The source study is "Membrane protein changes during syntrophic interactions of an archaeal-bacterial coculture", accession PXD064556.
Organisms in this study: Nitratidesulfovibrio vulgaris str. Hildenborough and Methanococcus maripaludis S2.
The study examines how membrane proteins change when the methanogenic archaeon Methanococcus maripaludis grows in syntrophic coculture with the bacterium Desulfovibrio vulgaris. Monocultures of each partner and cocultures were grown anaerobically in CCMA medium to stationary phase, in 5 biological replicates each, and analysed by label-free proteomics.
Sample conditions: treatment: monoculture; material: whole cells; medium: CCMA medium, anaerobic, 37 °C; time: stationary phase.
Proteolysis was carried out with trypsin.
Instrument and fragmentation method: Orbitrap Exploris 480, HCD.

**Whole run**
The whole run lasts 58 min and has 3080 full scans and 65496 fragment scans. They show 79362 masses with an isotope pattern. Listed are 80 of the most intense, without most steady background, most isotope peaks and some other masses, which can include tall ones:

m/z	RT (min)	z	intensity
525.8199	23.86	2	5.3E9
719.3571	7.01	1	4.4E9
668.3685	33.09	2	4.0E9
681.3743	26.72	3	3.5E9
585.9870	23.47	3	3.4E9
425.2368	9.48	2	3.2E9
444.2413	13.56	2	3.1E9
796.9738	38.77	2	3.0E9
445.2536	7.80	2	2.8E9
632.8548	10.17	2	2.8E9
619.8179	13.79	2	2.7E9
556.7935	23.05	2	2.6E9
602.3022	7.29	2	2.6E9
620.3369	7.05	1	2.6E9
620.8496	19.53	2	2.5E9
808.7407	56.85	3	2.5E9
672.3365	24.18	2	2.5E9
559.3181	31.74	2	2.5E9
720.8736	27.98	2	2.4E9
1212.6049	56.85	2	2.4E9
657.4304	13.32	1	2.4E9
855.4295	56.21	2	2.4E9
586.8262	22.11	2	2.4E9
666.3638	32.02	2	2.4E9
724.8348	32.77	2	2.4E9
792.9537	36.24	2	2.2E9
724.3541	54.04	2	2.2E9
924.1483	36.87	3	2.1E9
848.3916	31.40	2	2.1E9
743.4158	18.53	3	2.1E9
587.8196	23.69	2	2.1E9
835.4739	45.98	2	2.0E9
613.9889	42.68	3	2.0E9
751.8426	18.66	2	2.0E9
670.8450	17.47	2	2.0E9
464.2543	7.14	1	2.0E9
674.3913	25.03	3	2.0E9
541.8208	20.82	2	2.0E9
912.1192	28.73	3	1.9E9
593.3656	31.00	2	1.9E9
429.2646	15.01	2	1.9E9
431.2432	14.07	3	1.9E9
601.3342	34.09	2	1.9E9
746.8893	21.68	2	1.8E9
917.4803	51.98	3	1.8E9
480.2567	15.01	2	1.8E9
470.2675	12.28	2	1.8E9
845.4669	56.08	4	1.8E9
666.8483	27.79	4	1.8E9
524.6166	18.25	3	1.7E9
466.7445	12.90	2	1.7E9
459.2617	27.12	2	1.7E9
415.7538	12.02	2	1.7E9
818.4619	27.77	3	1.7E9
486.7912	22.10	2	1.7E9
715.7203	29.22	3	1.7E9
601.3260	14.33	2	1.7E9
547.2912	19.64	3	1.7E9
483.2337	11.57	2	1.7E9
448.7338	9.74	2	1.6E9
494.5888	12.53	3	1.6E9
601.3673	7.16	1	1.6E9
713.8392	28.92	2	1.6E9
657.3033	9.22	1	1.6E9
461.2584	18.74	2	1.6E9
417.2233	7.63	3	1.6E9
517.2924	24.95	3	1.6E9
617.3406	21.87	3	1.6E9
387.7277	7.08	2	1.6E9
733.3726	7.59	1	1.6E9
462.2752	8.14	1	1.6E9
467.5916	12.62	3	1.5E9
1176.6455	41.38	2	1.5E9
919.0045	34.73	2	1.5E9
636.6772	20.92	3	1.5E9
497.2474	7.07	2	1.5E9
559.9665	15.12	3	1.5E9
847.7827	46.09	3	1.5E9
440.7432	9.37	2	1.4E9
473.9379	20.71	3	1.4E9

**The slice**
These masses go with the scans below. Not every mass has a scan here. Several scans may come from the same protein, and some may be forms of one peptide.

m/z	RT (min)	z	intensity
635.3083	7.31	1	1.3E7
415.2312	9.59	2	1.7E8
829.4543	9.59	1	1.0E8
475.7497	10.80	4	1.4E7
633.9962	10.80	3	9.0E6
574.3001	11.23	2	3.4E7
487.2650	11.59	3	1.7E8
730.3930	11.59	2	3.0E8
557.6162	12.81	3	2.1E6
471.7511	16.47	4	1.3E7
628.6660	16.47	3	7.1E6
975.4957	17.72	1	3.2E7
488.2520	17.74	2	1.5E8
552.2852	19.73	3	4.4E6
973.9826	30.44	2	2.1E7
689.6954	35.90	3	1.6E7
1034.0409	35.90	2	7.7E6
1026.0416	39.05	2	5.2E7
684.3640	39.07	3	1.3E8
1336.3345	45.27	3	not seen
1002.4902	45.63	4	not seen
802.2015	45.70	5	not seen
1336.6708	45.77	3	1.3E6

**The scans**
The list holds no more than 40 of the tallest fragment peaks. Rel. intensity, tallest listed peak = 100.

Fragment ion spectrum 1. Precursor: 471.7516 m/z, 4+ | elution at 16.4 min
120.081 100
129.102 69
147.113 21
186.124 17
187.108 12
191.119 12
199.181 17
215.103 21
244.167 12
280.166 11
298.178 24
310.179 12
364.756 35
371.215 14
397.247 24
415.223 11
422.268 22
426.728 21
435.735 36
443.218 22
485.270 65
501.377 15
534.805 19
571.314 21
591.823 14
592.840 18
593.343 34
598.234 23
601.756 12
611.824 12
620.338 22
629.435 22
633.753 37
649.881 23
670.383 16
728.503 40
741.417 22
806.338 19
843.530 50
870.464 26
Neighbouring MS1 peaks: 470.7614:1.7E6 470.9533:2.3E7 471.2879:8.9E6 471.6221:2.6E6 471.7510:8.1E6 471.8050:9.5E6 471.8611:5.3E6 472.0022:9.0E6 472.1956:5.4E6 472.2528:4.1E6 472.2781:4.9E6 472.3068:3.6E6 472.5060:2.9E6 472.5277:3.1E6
Assignments: 485.270 is y8++ | 435.735 is y7++ | 870.464 is y7 | 443.218 is y3 | 620.338 is y11++ | 741.417 is y6 | 426.728 is y7-H2O++ | 571.314 is y4 | 534.805 is y9++ | 670.383 is y5 | 371.215 is y6++ | 591.823 is y10++ | 611.824 is y11-NH3++
Peptide: TKGEAGTGNVVEAVKHMR
How sure: very strong, 99%
Competing matches: none

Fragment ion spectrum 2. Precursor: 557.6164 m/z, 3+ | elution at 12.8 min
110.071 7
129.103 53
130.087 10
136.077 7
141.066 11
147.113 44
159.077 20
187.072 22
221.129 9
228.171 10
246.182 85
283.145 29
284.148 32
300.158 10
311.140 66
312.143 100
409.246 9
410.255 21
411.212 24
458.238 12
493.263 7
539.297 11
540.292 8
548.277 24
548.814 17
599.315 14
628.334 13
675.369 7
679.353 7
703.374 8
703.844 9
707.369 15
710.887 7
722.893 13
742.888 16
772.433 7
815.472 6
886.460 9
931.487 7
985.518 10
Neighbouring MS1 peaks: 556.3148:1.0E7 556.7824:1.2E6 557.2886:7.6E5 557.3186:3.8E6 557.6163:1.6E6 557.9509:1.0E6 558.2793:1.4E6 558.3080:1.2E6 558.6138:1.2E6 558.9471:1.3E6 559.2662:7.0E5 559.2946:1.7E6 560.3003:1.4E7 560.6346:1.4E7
Assignments: 187.072 is b2 | 159.077 is a2 | 742.888 is y14++ | 707.369 is y13++ | 628.334 is y11++ | 985.518 is y8 | 886.460 is y7 | 675.369 is y13-CH4SO++ | 710.887 is y14-CH4SO++ | 110.071 is imm. H | 493.263 is y8++
Peptide: GEAGTGNVVEAVKHM[Oxidation]R
How sure: strong, 90%
Competing matches: none

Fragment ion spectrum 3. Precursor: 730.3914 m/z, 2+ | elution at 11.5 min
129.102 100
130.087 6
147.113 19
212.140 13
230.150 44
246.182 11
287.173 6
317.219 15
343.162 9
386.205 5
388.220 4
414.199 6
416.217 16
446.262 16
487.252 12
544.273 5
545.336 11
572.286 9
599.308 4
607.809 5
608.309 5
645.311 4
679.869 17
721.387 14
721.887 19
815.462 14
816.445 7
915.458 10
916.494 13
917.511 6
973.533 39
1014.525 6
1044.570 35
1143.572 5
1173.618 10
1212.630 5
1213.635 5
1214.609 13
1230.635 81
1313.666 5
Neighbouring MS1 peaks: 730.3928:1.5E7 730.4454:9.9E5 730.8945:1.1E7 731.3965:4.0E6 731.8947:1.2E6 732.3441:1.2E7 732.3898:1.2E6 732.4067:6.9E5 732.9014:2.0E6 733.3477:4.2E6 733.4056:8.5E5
Assignments: 129.102 is y1-H2O | 1230.635 is y13 | 230.150 is b2 | 973.533 is y10 | 1044.570 is y11 | 147.113 is y1 | 721.887 is precursor-H2O++ M+1 | 679.869 is y14++ | 446.262 is y4 | 416.217 is b4 | 317.219 is y3 | 721.387 is precursor-H2O++ | 815.462 is y8 | 212.140 is b2-H2O | 1214.609 is b13 | 487.252 is b5 | 545.336 is y5 | 246.182 is y2 | 915.458 is b10 | 1173.618 is y12 | 343.162 is b8-NH3++ | 572.286 is b12++ | 130.087 is y1-NH3 | 287.173 is b3 | 1014.525 is b11 | 1313.666 is b14 | 1143.572 is b12 | 1213.635 is y13-H2O M+1 | 608.309 is b13++ M+1 | 544.273 is b6 | 1212.630 is y13-H2O | 386.205 is internal KGEA | 607.809 is b13++ | 388.220 is a4
Peptide: TKGEAGTGNVVEAVK
How sure: very strong, 99%
Competing matches: none

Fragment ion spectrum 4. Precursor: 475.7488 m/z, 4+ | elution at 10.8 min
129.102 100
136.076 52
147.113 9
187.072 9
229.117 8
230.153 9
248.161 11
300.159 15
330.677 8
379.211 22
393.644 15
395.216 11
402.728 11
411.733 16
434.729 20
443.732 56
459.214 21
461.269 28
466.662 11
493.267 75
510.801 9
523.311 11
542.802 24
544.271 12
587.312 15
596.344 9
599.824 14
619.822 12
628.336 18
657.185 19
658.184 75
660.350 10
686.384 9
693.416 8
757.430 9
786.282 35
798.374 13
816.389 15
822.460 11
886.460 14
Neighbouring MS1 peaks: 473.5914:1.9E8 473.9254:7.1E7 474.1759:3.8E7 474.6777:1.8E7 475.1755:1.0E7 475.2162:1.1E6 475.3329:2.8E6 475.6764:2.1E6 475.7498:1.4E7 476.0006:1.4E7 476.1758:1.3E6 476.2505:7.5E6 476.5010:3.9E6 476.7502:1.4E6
Relative to scan 1, the neutral mass is about 15.99 Da heavier. Moved by the same mass, divided by the ion's charge: that scan's y3 to 459.214, y4 to 587.312, y5 to 686.384, y6++ to 379.211, y7 to 886.460.
Assignments: 493.267 is y8++ | 443.732 is y7++ | 461.269 is y8-CH4SO++ | 542.802 is y9++ | 379.211 is y6++ | 459.214 is y3 | 434.729 is y7-H2O++ | 628.336 is y11++ | 411.733 is y7-CH4SO++ | 300.159 is internal VEA | 587.312 is y4 | 816.389 is b9 | 599.824 is y10++ | 886.460 is y7 | 798.374 is b9-H2O | 544.271 is b6 | 619.822 is y11-NH3++ | 395.216 is y3-CH4SO | 523.311 is y4-CH4SO | 822.460 is y7-CH4SO | 187.072 is internal GE | 510.801 is y9-CH4SO++ | 230.153 is b2 | 686.384 is y5 | 693.416 is y6-CH4SO | 229.117 is internal VE
Peptide: TKGEAGTGNVVEAVKHM[Oxidation]R
How sure: very strong, 98%
Competing matches: none

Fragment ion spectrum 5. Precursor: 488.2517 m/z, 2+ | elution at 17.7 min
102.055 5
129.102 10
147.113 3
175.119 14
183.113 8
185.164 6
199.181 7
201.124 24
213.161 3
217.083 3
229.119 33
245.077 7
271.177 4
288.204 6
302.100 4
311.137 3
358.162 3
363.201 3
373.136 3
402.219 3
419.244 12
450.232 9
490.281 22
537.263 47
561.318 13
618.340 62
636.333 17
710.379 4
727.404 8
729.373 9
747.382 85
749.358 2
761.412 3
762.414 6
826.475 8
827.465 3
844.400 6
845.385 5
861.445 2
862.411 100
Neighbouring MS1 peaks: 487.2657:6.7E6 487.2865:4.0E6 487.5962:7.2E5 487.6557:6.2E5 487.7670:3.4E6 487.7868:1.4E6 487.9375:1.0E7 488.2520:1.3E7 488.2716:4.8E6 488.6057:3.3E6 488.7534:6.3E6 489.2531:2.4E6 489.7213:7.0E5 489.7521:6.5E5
Assignments: 862.411 is y8 | 747.382 is y7 | 618.340 is y6 | 229.119 is b2 | 201.124 is a2 | 490.281 is y4 | 175.119 is y1 | 561.318 is y5 | 419.244 is y3 | 729.373 is y7-H2O | 245.077 is internal DE | 288.204 is y2 | 844.400 is y8-H2O | 102.055 is imm. E | 845.385 is y8-NH3 | 302.100 is internal DEG | 271.177 is y2-NH3 | 373.136 is internal DEGA | 217.083 is internal DE-CO | 358.162 is b3 | 402.219 is y3-NH3
Peptide: IDEGAAMIR
How sure: very strong, 99%
Competing matches: none
Another precursor seems to contribute: LKEIENVVSSSTR (3+, m/z 487.94): 363.201 is y3 | 450.232 is y4 | 537.263 is y5 | 636.333 is y6 | 727.404 is b6

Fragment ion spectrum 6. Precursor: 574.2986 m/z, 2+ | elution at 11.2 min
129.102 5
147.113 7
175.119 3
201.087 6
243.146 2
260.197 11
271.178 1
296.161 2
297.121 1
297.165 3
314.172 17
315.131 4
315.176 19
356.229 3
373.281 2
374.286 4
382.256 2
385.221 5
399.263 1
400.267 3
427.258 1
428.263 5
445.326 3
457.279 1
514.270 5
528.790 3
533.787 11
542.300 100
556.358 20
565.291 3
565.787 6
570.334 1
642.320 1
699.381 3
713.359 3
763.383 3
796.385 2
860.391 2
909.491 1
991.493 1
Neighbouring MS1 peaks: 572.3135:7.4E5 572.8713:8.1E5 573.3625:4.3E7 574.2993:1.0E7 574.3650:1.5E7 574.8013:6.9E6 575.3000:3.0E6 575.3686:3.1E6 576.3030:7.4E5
Assignments: 542.300 is precursor-CH4SO++ | 565.787 is precursor-NH3++ | 514.270 is b4 | 385.221 is b3 | 175.119 is y1 | 699.381 is y7-CH4SO | 565.291 is precursor-H2O++ | 713.359 is b7 | 763.383 is y7 | 860.391 is b8 | 570.334 is y6-CH4SO | 642.320 is b6 | 991.493 is y9 | 271.178 is y2-NH3
Peptide: RIDEGAAM[Oxidation]IR
How sure: strong, 90%
Competing matches: none

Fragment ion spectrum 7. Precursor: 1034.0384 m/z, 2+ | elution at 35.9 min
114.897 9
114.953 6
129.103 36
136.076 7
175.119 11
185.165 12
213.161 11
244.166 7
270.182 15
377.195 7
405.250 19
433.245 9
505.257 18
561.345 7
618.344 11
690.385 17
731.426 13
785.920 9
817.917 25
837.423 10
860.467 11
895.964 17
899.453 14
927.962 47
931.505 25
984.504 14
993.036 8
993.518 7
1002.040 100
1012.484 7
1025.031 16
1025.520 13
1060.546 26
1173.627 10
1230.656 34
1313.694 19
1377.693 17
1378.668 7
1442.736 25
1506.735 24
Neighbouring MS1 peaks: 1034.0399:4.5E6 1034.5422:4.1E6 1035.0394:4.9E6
Assignments: 1002.040 is precursor-CH4SO++ | 927.962 is y16++ | 1230.656 is y11 | 1060.546 is y9 | 817.917 is y14++ | 931.505 is y8 | 1442.736 is y13-CH4SO | 1506.735 is y13 | 1313.694 is y12-CH4SO | 405.250 is a4 | 505.257 is y4 | 690.385 is b6 | 895.964 is y16-CH4SO++ | 1377.693 is y12 | 1025.031 is precursor-H2O++ | 270.182 is b3 | 899.453 is y15++ | 984.504 is y17++ | 731.426 is y6 | 1025.520 is precursor-NH3++ | 185.165 is a2 | 618.344 is y5 | 860.467 is y7 | 175.119 is y1 | 213.161 is b2 | 837.423 is b7 | 1173.627 is y10 | 785.920 is y14-CH4SO++ | 433.245 is b4 | 377.195 is y3 | 136.076 is imm. Y | 561.345 is b5
Peptide: VIGYKEM[Oxidation]GLEAELIQMAR
How sure: very strong, 99%
Competing matches: none

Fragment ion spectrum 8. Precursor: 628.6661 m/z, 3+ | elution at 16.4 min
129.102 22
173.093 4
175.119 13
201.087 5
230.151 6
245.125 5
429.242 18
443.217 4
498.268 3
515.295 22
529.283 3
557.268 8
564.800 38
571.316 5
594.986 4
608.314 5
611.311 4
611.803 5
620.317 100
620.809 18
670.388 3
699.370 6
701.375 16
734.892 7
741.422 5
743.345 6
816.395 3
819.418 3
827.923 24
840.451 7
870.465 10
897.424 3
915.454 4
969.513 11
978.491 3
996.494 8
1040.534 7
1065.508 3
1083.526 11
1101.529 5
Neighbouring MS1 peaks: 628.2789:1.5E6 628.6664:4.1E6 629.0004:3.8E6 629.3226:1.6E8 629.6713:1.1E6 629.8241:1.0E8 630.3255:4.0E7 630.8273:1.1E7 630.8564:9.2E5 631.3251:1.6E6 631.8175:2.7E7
Same neutral mass as scan 1, at another charge and at about the same time. Recurring here: scan 1's y3, y4, y5, y6 and y7.
Assignments: 827.923 is y16++ | 175.119 is y1 | 870.465 is y7 | 734.892 is y14++ | 230.151 is b2 | 699.370 is y13++ | 571.316 is y4 | 741.422 is y6 | 443.217 is y3 | 915.454 is b10 | 594.986 is y17+++ | 816.395 is b9 | 819.418 is y16-NH3++ | 670.388 is y5
Peptide: TKGEAGTGNVVEAVKHMR
How sure: very strong, 99%
Competing matches: none
Another precursor seems to contribute: EAAERWPGVSR (2+, m/z 629.32): 201.087 is b2 | 515.295 is y5 | 557.268 is b5 | 701.375 is y6 | 743.345 is b6 | 897.424 is b8 | 996.494 is b9 | 1083.526 is b10

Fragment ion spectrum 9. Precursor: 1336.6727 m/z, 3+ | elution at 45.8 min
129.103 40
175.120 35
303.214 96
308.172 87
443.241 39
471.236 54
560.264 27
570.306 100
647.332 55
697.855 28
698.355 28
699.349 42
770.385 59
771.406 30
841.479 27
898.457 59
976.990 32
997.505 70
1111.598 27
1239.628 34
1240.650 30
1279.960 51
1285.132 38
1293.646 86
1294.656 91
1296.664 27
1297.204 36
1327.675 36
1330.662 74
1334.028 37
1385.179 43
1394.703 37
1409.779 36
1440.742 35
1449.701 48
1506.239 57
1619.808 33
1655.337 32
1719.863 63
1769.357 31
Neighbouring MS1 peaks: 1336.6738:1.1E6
Assignments: 570.306 is b5 | 303.214 is y2 | 1294.656 is y11 | 308.172 is b3 | 1330.662 is precursor-H2O+++ | 997.505 is b9 | 1719.863 is y31++ | 898.457 is b8 | 770.385 is b7 | 1506.239 is y27++ | 471.236 is b4 | 1279.960 is y34+++ | 1449.701 is y26++ | 1385.179 is y25++ | 699.349 is b6 | 443.241 is a4 | 1285.132 is y23++ | 175.120 is y1 | 1239.628 is b11 | 1619.808 is y29++ | 976.990 is y17++ | 1655.337 is y30++ | 1769.357 is y32++ | 698.355 is y12++
Peptide: IGHYVEAQVLESIGVDMVDESEVLTPADEVN[Deamidated]HIDKR
How sure: very weak, 35%
Competing matches: something else (moderate, 65%)

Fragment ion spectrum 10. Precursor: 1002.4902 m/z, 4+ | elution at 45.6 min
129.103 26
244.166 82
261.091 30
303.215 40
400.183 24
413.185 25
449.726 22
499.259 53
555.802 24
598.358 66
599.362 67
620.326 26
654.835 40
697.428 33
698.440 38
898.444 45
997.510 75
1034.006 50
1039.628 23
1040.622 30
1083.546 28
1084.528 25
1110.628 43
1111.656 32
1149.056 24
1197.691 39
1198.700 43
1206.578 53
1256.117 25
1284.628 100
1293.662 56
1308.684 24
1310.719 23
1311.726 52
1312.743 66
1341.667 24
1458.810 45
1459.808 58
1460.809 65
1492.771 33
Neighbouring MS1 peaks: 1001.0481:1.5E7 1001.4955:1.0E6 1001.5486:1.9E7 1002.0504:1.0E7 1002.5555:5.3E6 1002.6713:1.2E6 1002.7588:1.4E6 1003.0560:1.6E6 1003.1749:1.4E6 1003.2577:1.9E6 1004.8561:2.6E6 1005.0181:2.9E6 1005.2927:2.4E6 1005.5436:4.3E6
Assignments: 1284.628 is y23++ | 997.510 is b9 | 1293.662 is y11 | 1206.578 is y21++ | 499.259 is b9++ | 1034.006 is y18++ | 898.444 is b8 | 654.835 is b12-H2O++ | 303.215 is y2 | 1083.546 is y19++ | 620.326 is b11++ | 1084.528 is b20-NH3++ | 1256.117 is y22++ | 1149.056 is y20++ | 555.802 is b10++ | 1308.684 is b12-H2O | 449.726 is b8++
Peptide: IGHYVEAQVLESIGVDMVDESEVLTPADEVNHIDKR
How sure: strong, 90%
Competing matches: none

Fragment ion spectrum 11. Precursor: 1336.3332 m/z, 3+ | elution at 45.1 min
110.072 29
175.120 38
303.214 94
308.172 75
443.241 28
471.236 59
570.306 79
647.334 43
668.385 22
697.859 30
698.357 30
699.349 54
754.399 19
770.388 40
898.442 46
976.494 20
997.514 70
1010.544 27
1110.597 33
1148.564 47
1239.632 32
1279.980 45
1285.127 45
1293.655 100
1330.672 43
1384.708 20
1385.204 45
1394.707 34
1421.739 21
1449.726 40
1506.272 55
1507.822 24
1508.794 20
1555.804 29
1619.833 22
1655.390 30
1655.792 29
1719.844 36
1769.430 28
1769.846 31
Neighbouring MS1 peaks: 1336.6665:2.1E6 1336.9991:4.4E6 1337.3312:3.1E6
The same neutral mass as scan 10, in a different charge state and at about the same time. The peaks in common include scan 10's b8, b9, y2 and y11.
Assignments: 1293.655 is y11 | 303.214 is y2 | 570.306 is b5 | 308.172 is b3 | 997.514 is b9 | 471.236 is b4 | 699.349 is b6 | 898.442 is b8 | 647.334 is y11++ | 770.388 is b7 | 175.120 is y1 | 1394.707 is y12 | 1110.597 is b10 | 1239.632 is b11 | 698.357 is y12++ M+1 | 697.859 is y12++ | 110.072 is imm. H | 443.241 is a4 | 1010.544 is y8 | 668.385 is y5 | 1421.739 is b13-H2O | 976.494 is y17++ | 754.399 is y13++
Peptide: IGHYVEAQVLESIGVDMVDESEVLTPADEVNHIDKR
How sure: strong, 90%
Competing matches: none

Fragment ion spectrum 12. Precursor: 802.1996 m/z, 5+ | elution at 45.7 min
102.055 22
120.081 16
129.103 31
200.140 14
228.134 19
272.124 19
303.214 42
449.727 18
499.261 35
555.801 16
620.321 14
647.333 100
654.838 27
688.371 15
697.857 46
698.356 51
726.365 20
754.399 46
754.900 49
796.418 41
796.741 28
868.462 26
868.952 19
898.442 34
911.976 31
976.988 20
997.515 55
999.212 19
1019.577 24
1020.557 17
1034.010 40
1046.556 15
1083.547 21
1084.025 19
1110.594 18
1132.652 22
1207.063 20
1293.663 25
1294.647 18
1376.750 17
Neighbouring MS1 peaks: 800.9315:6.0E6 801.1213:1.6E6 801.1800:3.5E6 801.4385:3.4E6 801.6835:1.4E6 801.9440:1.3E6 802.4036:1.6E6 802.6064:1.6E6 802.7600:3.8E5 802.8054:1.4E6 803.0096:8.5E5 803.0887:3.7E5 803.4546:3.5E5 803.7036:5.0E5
The same neutral mass as scan 11, at another charge. Shared peaks include that scan's b8, b9, b10, y2, y11, y11++, y12++ and y13++.
Assignments: 647.333 is y11++ | 997.515 is b9 | 698.356 is y12++ M+1 | 754.900 is y13++ M+1 | 697.857 is y12++ | 754.399 is y13++ | 303.214 is y2 | 1034.010 is y18++ | 499.261 is b9++ | 898.442 is b8 | 911.976 is y16++ | 654.838 is b12-H2O++ | 868.462 is y15++ | 1293.663 is y11 | 102.055 is imm. E | 1083.547 is y19++ | 1084.025 is b20-H2O++ | 228.134 is internal QV | 272.124 is internal GVD | 449.727 is b8++ | 1110.594 is b10 | 555.801 is b10++ | 620.321 is b11++ | 200.140 is internal QV-CO
Peptide: IGHYVEAQVLESIGVDMVDESEVLTPADEVNHIDKR
How sure: strong, 90%
Competing matches: none

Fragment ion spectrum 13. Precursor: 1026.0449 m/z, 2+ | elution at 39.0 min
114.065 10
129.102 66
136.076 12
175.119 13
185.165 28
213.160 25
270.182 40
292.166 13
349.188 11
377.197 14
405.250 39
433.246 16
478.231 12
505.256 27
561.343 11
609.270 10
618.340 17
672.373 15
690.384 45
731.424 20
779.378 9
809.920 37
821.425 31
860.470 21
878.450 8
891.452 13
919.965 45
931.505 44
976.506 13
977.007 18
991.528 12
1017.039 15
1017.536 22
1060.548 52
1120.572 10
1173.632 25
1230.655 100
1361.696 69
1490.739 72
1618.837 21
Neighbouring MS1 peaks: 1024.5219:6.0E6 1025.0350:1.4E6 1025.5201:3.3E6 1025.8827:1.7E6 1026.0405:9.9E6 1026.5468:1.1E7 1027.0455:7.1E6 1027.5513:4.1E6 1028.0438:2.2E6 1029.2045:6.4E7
Against scan 7, this peptide measures about 15.99 Da lighter. Recurring here: scan 7's y4, y5, y6, y7, y8, y9, y10 and y11. Shifted by that mass, divided by the ion's charge: that scan's b7 to 821.425, y12 to 1361.696, y13 to 1490.739, y14++ to 809.920, y15++ to 891.452.
Assignments: 1230.655 is y11 | 1490.739 is y13 | 1361.696 is y12 | 1060.548 is y9 | 919.965 is y16++ | 690.384 is b6 | 931.505 is y8 | 270.182 is b3 | 405.250 is a4 | 809.920 is y14++ | 821.425 is b7 | 185.165 is a2 | 505.256 is y4 | 213.160 is b2 | 1173.632 is y10 | 1017.536 is precursor-H2O++ M+1 | 1618.837 is y14 | 860.470 is y7 | 731.424 is y6 | 977.007 is y17++ M+1 | 618.340 is y5 | 433.246 is b4 | 1017.039 is precursor-H2O++ | 672.373 is b6-H2O | 377.197 is y3 | 292.166 is internal YK | 175.119 is y1 | 976.506 is y17++ | 891.452 is y15++ | 991.528 is b9 | 478.231 is internal GYKE | 136.076 is imm. Y | 349.188 is internal GYK | 561.343 is b5 | 1120.572 is b10 | 878.450 is b8
Peptide: VIGYKEMGLEAELIQMAR
How sure: very strong, 99%
Competing matches: none

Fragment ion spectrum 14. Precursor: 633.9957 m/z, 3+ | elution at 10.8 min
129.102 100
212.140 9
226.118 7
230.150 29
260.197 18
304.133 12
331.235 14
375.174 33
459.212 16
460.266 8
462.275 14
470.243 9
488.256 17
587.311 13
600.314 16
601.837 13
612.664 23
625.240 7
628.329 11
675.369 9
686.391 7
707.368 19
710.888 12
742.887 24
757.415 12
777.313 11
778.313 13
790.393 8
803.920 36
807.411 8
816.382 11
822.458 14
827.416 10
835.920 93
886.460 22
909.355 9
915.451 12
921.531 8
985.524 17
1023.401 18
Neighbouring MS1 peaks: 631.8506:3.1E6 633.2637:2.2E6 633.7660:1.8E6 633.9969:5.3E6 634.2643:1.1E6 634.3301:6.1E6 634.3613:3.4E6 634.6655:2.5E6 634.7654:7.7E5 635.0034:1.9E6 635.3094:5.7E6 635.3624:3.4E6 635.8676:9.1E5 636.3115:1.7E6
The same neutral mass as scan 4, in a different charge state and at about the same time. The peaks in common include scan 4's b2, b9, y3, y4, y7 and y11++.
Assignments: 835.920 is y16++ | 803.920 is y16-CH4SO++ | 230.150 is b2 | 742.887 is y14++ | 612.664 is precursor-CH4SO+++ | 886.460 is y7 | 707.368 is y13++ | 985.524 is y8 | 459.212 is y3 | 600.314 is y17+++ | 822.458 is y7-CH4SO | 587.311 is y4 | 757.415 is y6 | 710.888 is y14-CH4SO++ | 915.451 is b10 | 816.382 is b9 | 628.329 is y11++ | 827.416 is y16-NH3++ | 212.140 is b2-H2O | 675.369 is y13-CH4SO++ | 921.531 is y8-CH4SO | 807.411 is y15++
Peptide: TKGEAGTGNVVEAVKHM[Oxidation]R
How sure: very strong, 99%
Competing matches: none

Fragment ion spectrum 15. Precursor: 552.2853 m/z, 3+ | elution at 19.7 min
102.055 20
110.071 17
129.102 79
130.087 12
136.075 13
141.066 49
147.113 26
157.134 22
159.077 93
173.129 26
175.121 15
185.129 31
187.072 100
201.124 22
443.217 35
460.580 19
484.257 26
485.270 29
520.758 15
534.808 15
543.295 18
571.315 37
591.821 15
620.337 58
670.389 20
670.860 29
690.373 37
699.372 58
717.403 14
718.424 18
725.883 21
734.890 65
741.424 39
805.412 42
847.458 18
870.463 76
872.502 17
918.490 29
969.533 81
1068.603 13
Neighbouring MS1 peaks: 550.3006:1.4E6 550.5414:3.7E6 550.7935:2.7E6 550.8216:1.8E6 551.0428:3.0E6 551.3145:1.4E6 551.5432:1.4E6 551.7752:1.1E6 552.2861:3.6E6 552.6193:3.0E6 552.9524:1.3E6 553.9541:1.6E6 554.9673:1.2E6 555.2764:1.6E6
Against scan 2, the neutral mass is about 15.99 Da lighter. Shared peaks include scan 2's b2. Shifted by that mass, divided by the ion's charge: scan 2's y7 to 870.463, y8 to 969.533, y8++ to 485.270, y11++ to 620.337, y13++ to 699.372.
Assignments: 187.072 is b2 | 159.077 is a2 | 969.533 is y8 | 870.463 is y7 | 734.890 is y14++ | 620.337 is y11++ | 699.372 is y13++ | 741.424 is y6 | 571.315 is y4 | 443.217 is y3 | 670.860 is y12++ | 485.270 is y8++ | 725.883 is y14-H2O++ | 102.055 is imm. E | 670.389 is y5 | 110.071 is imm. H | 175.121 is y1 | 534.808 is y9++ | 591.821 is y10++ | 1068.603 is y9
Peptide: GEAGTGNVVEAVKHMR
How sure: very strong, 99%
Competing matches: none

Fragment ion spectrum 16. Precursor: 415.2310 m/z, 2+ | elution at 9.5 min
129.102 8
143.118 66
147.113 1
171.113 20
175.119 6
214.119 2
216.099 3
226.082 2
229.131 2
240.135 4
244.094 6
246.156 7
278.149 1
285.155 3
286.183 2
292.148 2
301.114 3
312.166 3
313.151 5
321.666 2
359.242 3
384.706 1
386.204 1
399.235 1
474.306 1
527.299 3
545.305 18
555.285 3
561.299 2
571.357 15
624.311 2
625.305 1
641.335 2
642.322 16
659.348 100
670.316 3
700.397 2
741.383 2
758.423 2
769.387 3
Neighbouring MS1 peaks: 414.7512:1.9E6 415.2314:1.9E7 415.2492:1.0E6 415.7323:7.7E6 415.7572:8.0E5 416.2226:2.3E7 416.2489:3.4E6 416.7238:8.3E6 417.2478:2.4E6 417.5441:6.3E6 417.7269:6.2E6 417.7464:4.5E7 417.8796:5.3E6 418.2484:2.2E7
Assignments: 659.348 is y6 | 143.118 is a2 | 171.113 is b2 | 545.305 is y5 | 642.322 is y6-NH3 | 246.156 is y2 | 175.119 is y1 | 244.094 is internal NE | 285.155 is b3 | 359.242 is y3 | 216.099 is internal NE-CO | 301.114 is internal NEG | 527.299 is y5-H2O | 641.335 is y6-H2O | 229.131 is y2-NH3 | 226.082 is internal NE-H2O | 321.666 is y6-NH3++ | 758.423 is y7 | 214.119 is internal VN | 399.235 is y4-NH3
Peptide: AVNEGIAR
How sure: very strong, 99%
Competing matches: none

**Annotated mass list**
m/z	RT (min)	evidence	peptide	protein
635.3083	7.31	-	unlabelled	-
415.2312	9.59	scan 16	AVNEGIAR	pdxS
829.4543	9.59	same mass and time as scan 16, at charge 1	AVNEGIAR	pdxS
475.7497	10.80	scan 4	TKGEAGTGNVVEAVKHM[Oxidation]R	pdxS
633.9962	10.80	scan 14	TKGEAGTGNVVEAVKHM[Oxidation]R	pdxS
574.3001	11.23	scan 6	RIDEGAAM[Oxidation]IR	pdxS
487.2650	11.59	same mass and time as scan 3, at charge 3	TKGEAGTGNVVEAVK	pdxS
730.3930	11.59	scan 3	TKGEAGTGNVVEAVK	pdxS
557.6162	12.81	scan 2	GEAGTGNVVEAVKHM[Oxidation]R	pdxS
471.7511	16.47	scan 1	TKGEAGTGNVVEAVKHMR	pdxS
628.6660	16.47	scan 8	TKGEAGTGNVVEAVKHMR	pdxS
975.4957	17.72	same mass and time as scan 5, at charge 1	IDEGAAMIR	pdxS
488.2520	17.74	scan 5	IDEGAAMIR	pdxS
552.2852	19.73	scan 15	GEAGTGNVVEAVKHMR	pdxS
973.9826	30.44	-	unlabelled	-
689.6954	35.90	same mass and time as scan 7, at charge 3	VIGYKEM[Oxidation]GLEAELIQMAR	pdxS
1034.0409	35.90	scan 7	VIGYKEM[Oxidation]GLEAELIQMAR	pdxS
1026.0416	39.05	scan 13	VIGYKEMGLEAELIQMAR	pdxS
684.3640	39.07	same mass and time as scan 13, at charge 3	VIGYKEMGLEAELIQMAR	pdxS
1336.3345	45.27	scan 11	IGHYVEAQVLESIGVDMVDESEVLTPADEVNHIDKR	pdxS
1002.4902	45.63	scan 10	IGHYVEAQVLESIGVDMVDESEVLTPADEVNHIDKR	pdxS
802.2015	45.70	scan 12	IGHYVEAQVLESIGVDMVDESEVLTPADEVNHIDKR	pdxS
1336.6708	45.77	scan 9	IGHYVEAQVLESIGVDMVDESEVLTPADEVN[Deamidated]HIDKR (only a guess)	pdxS, if the peptide is right

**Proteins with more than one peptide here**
- Scans 1, 2, 3, 4, 5, 6, 7, 8, 10, 11, 12, 13, 14, 15 and 16: 8 peptides of Pyridoxal 5'-phosphate synthase subunit PdxS (pdxS, Q6M115). These scans cover residues 84-119 and 138-191 of its 299 residues. Scan 9 may belong here too.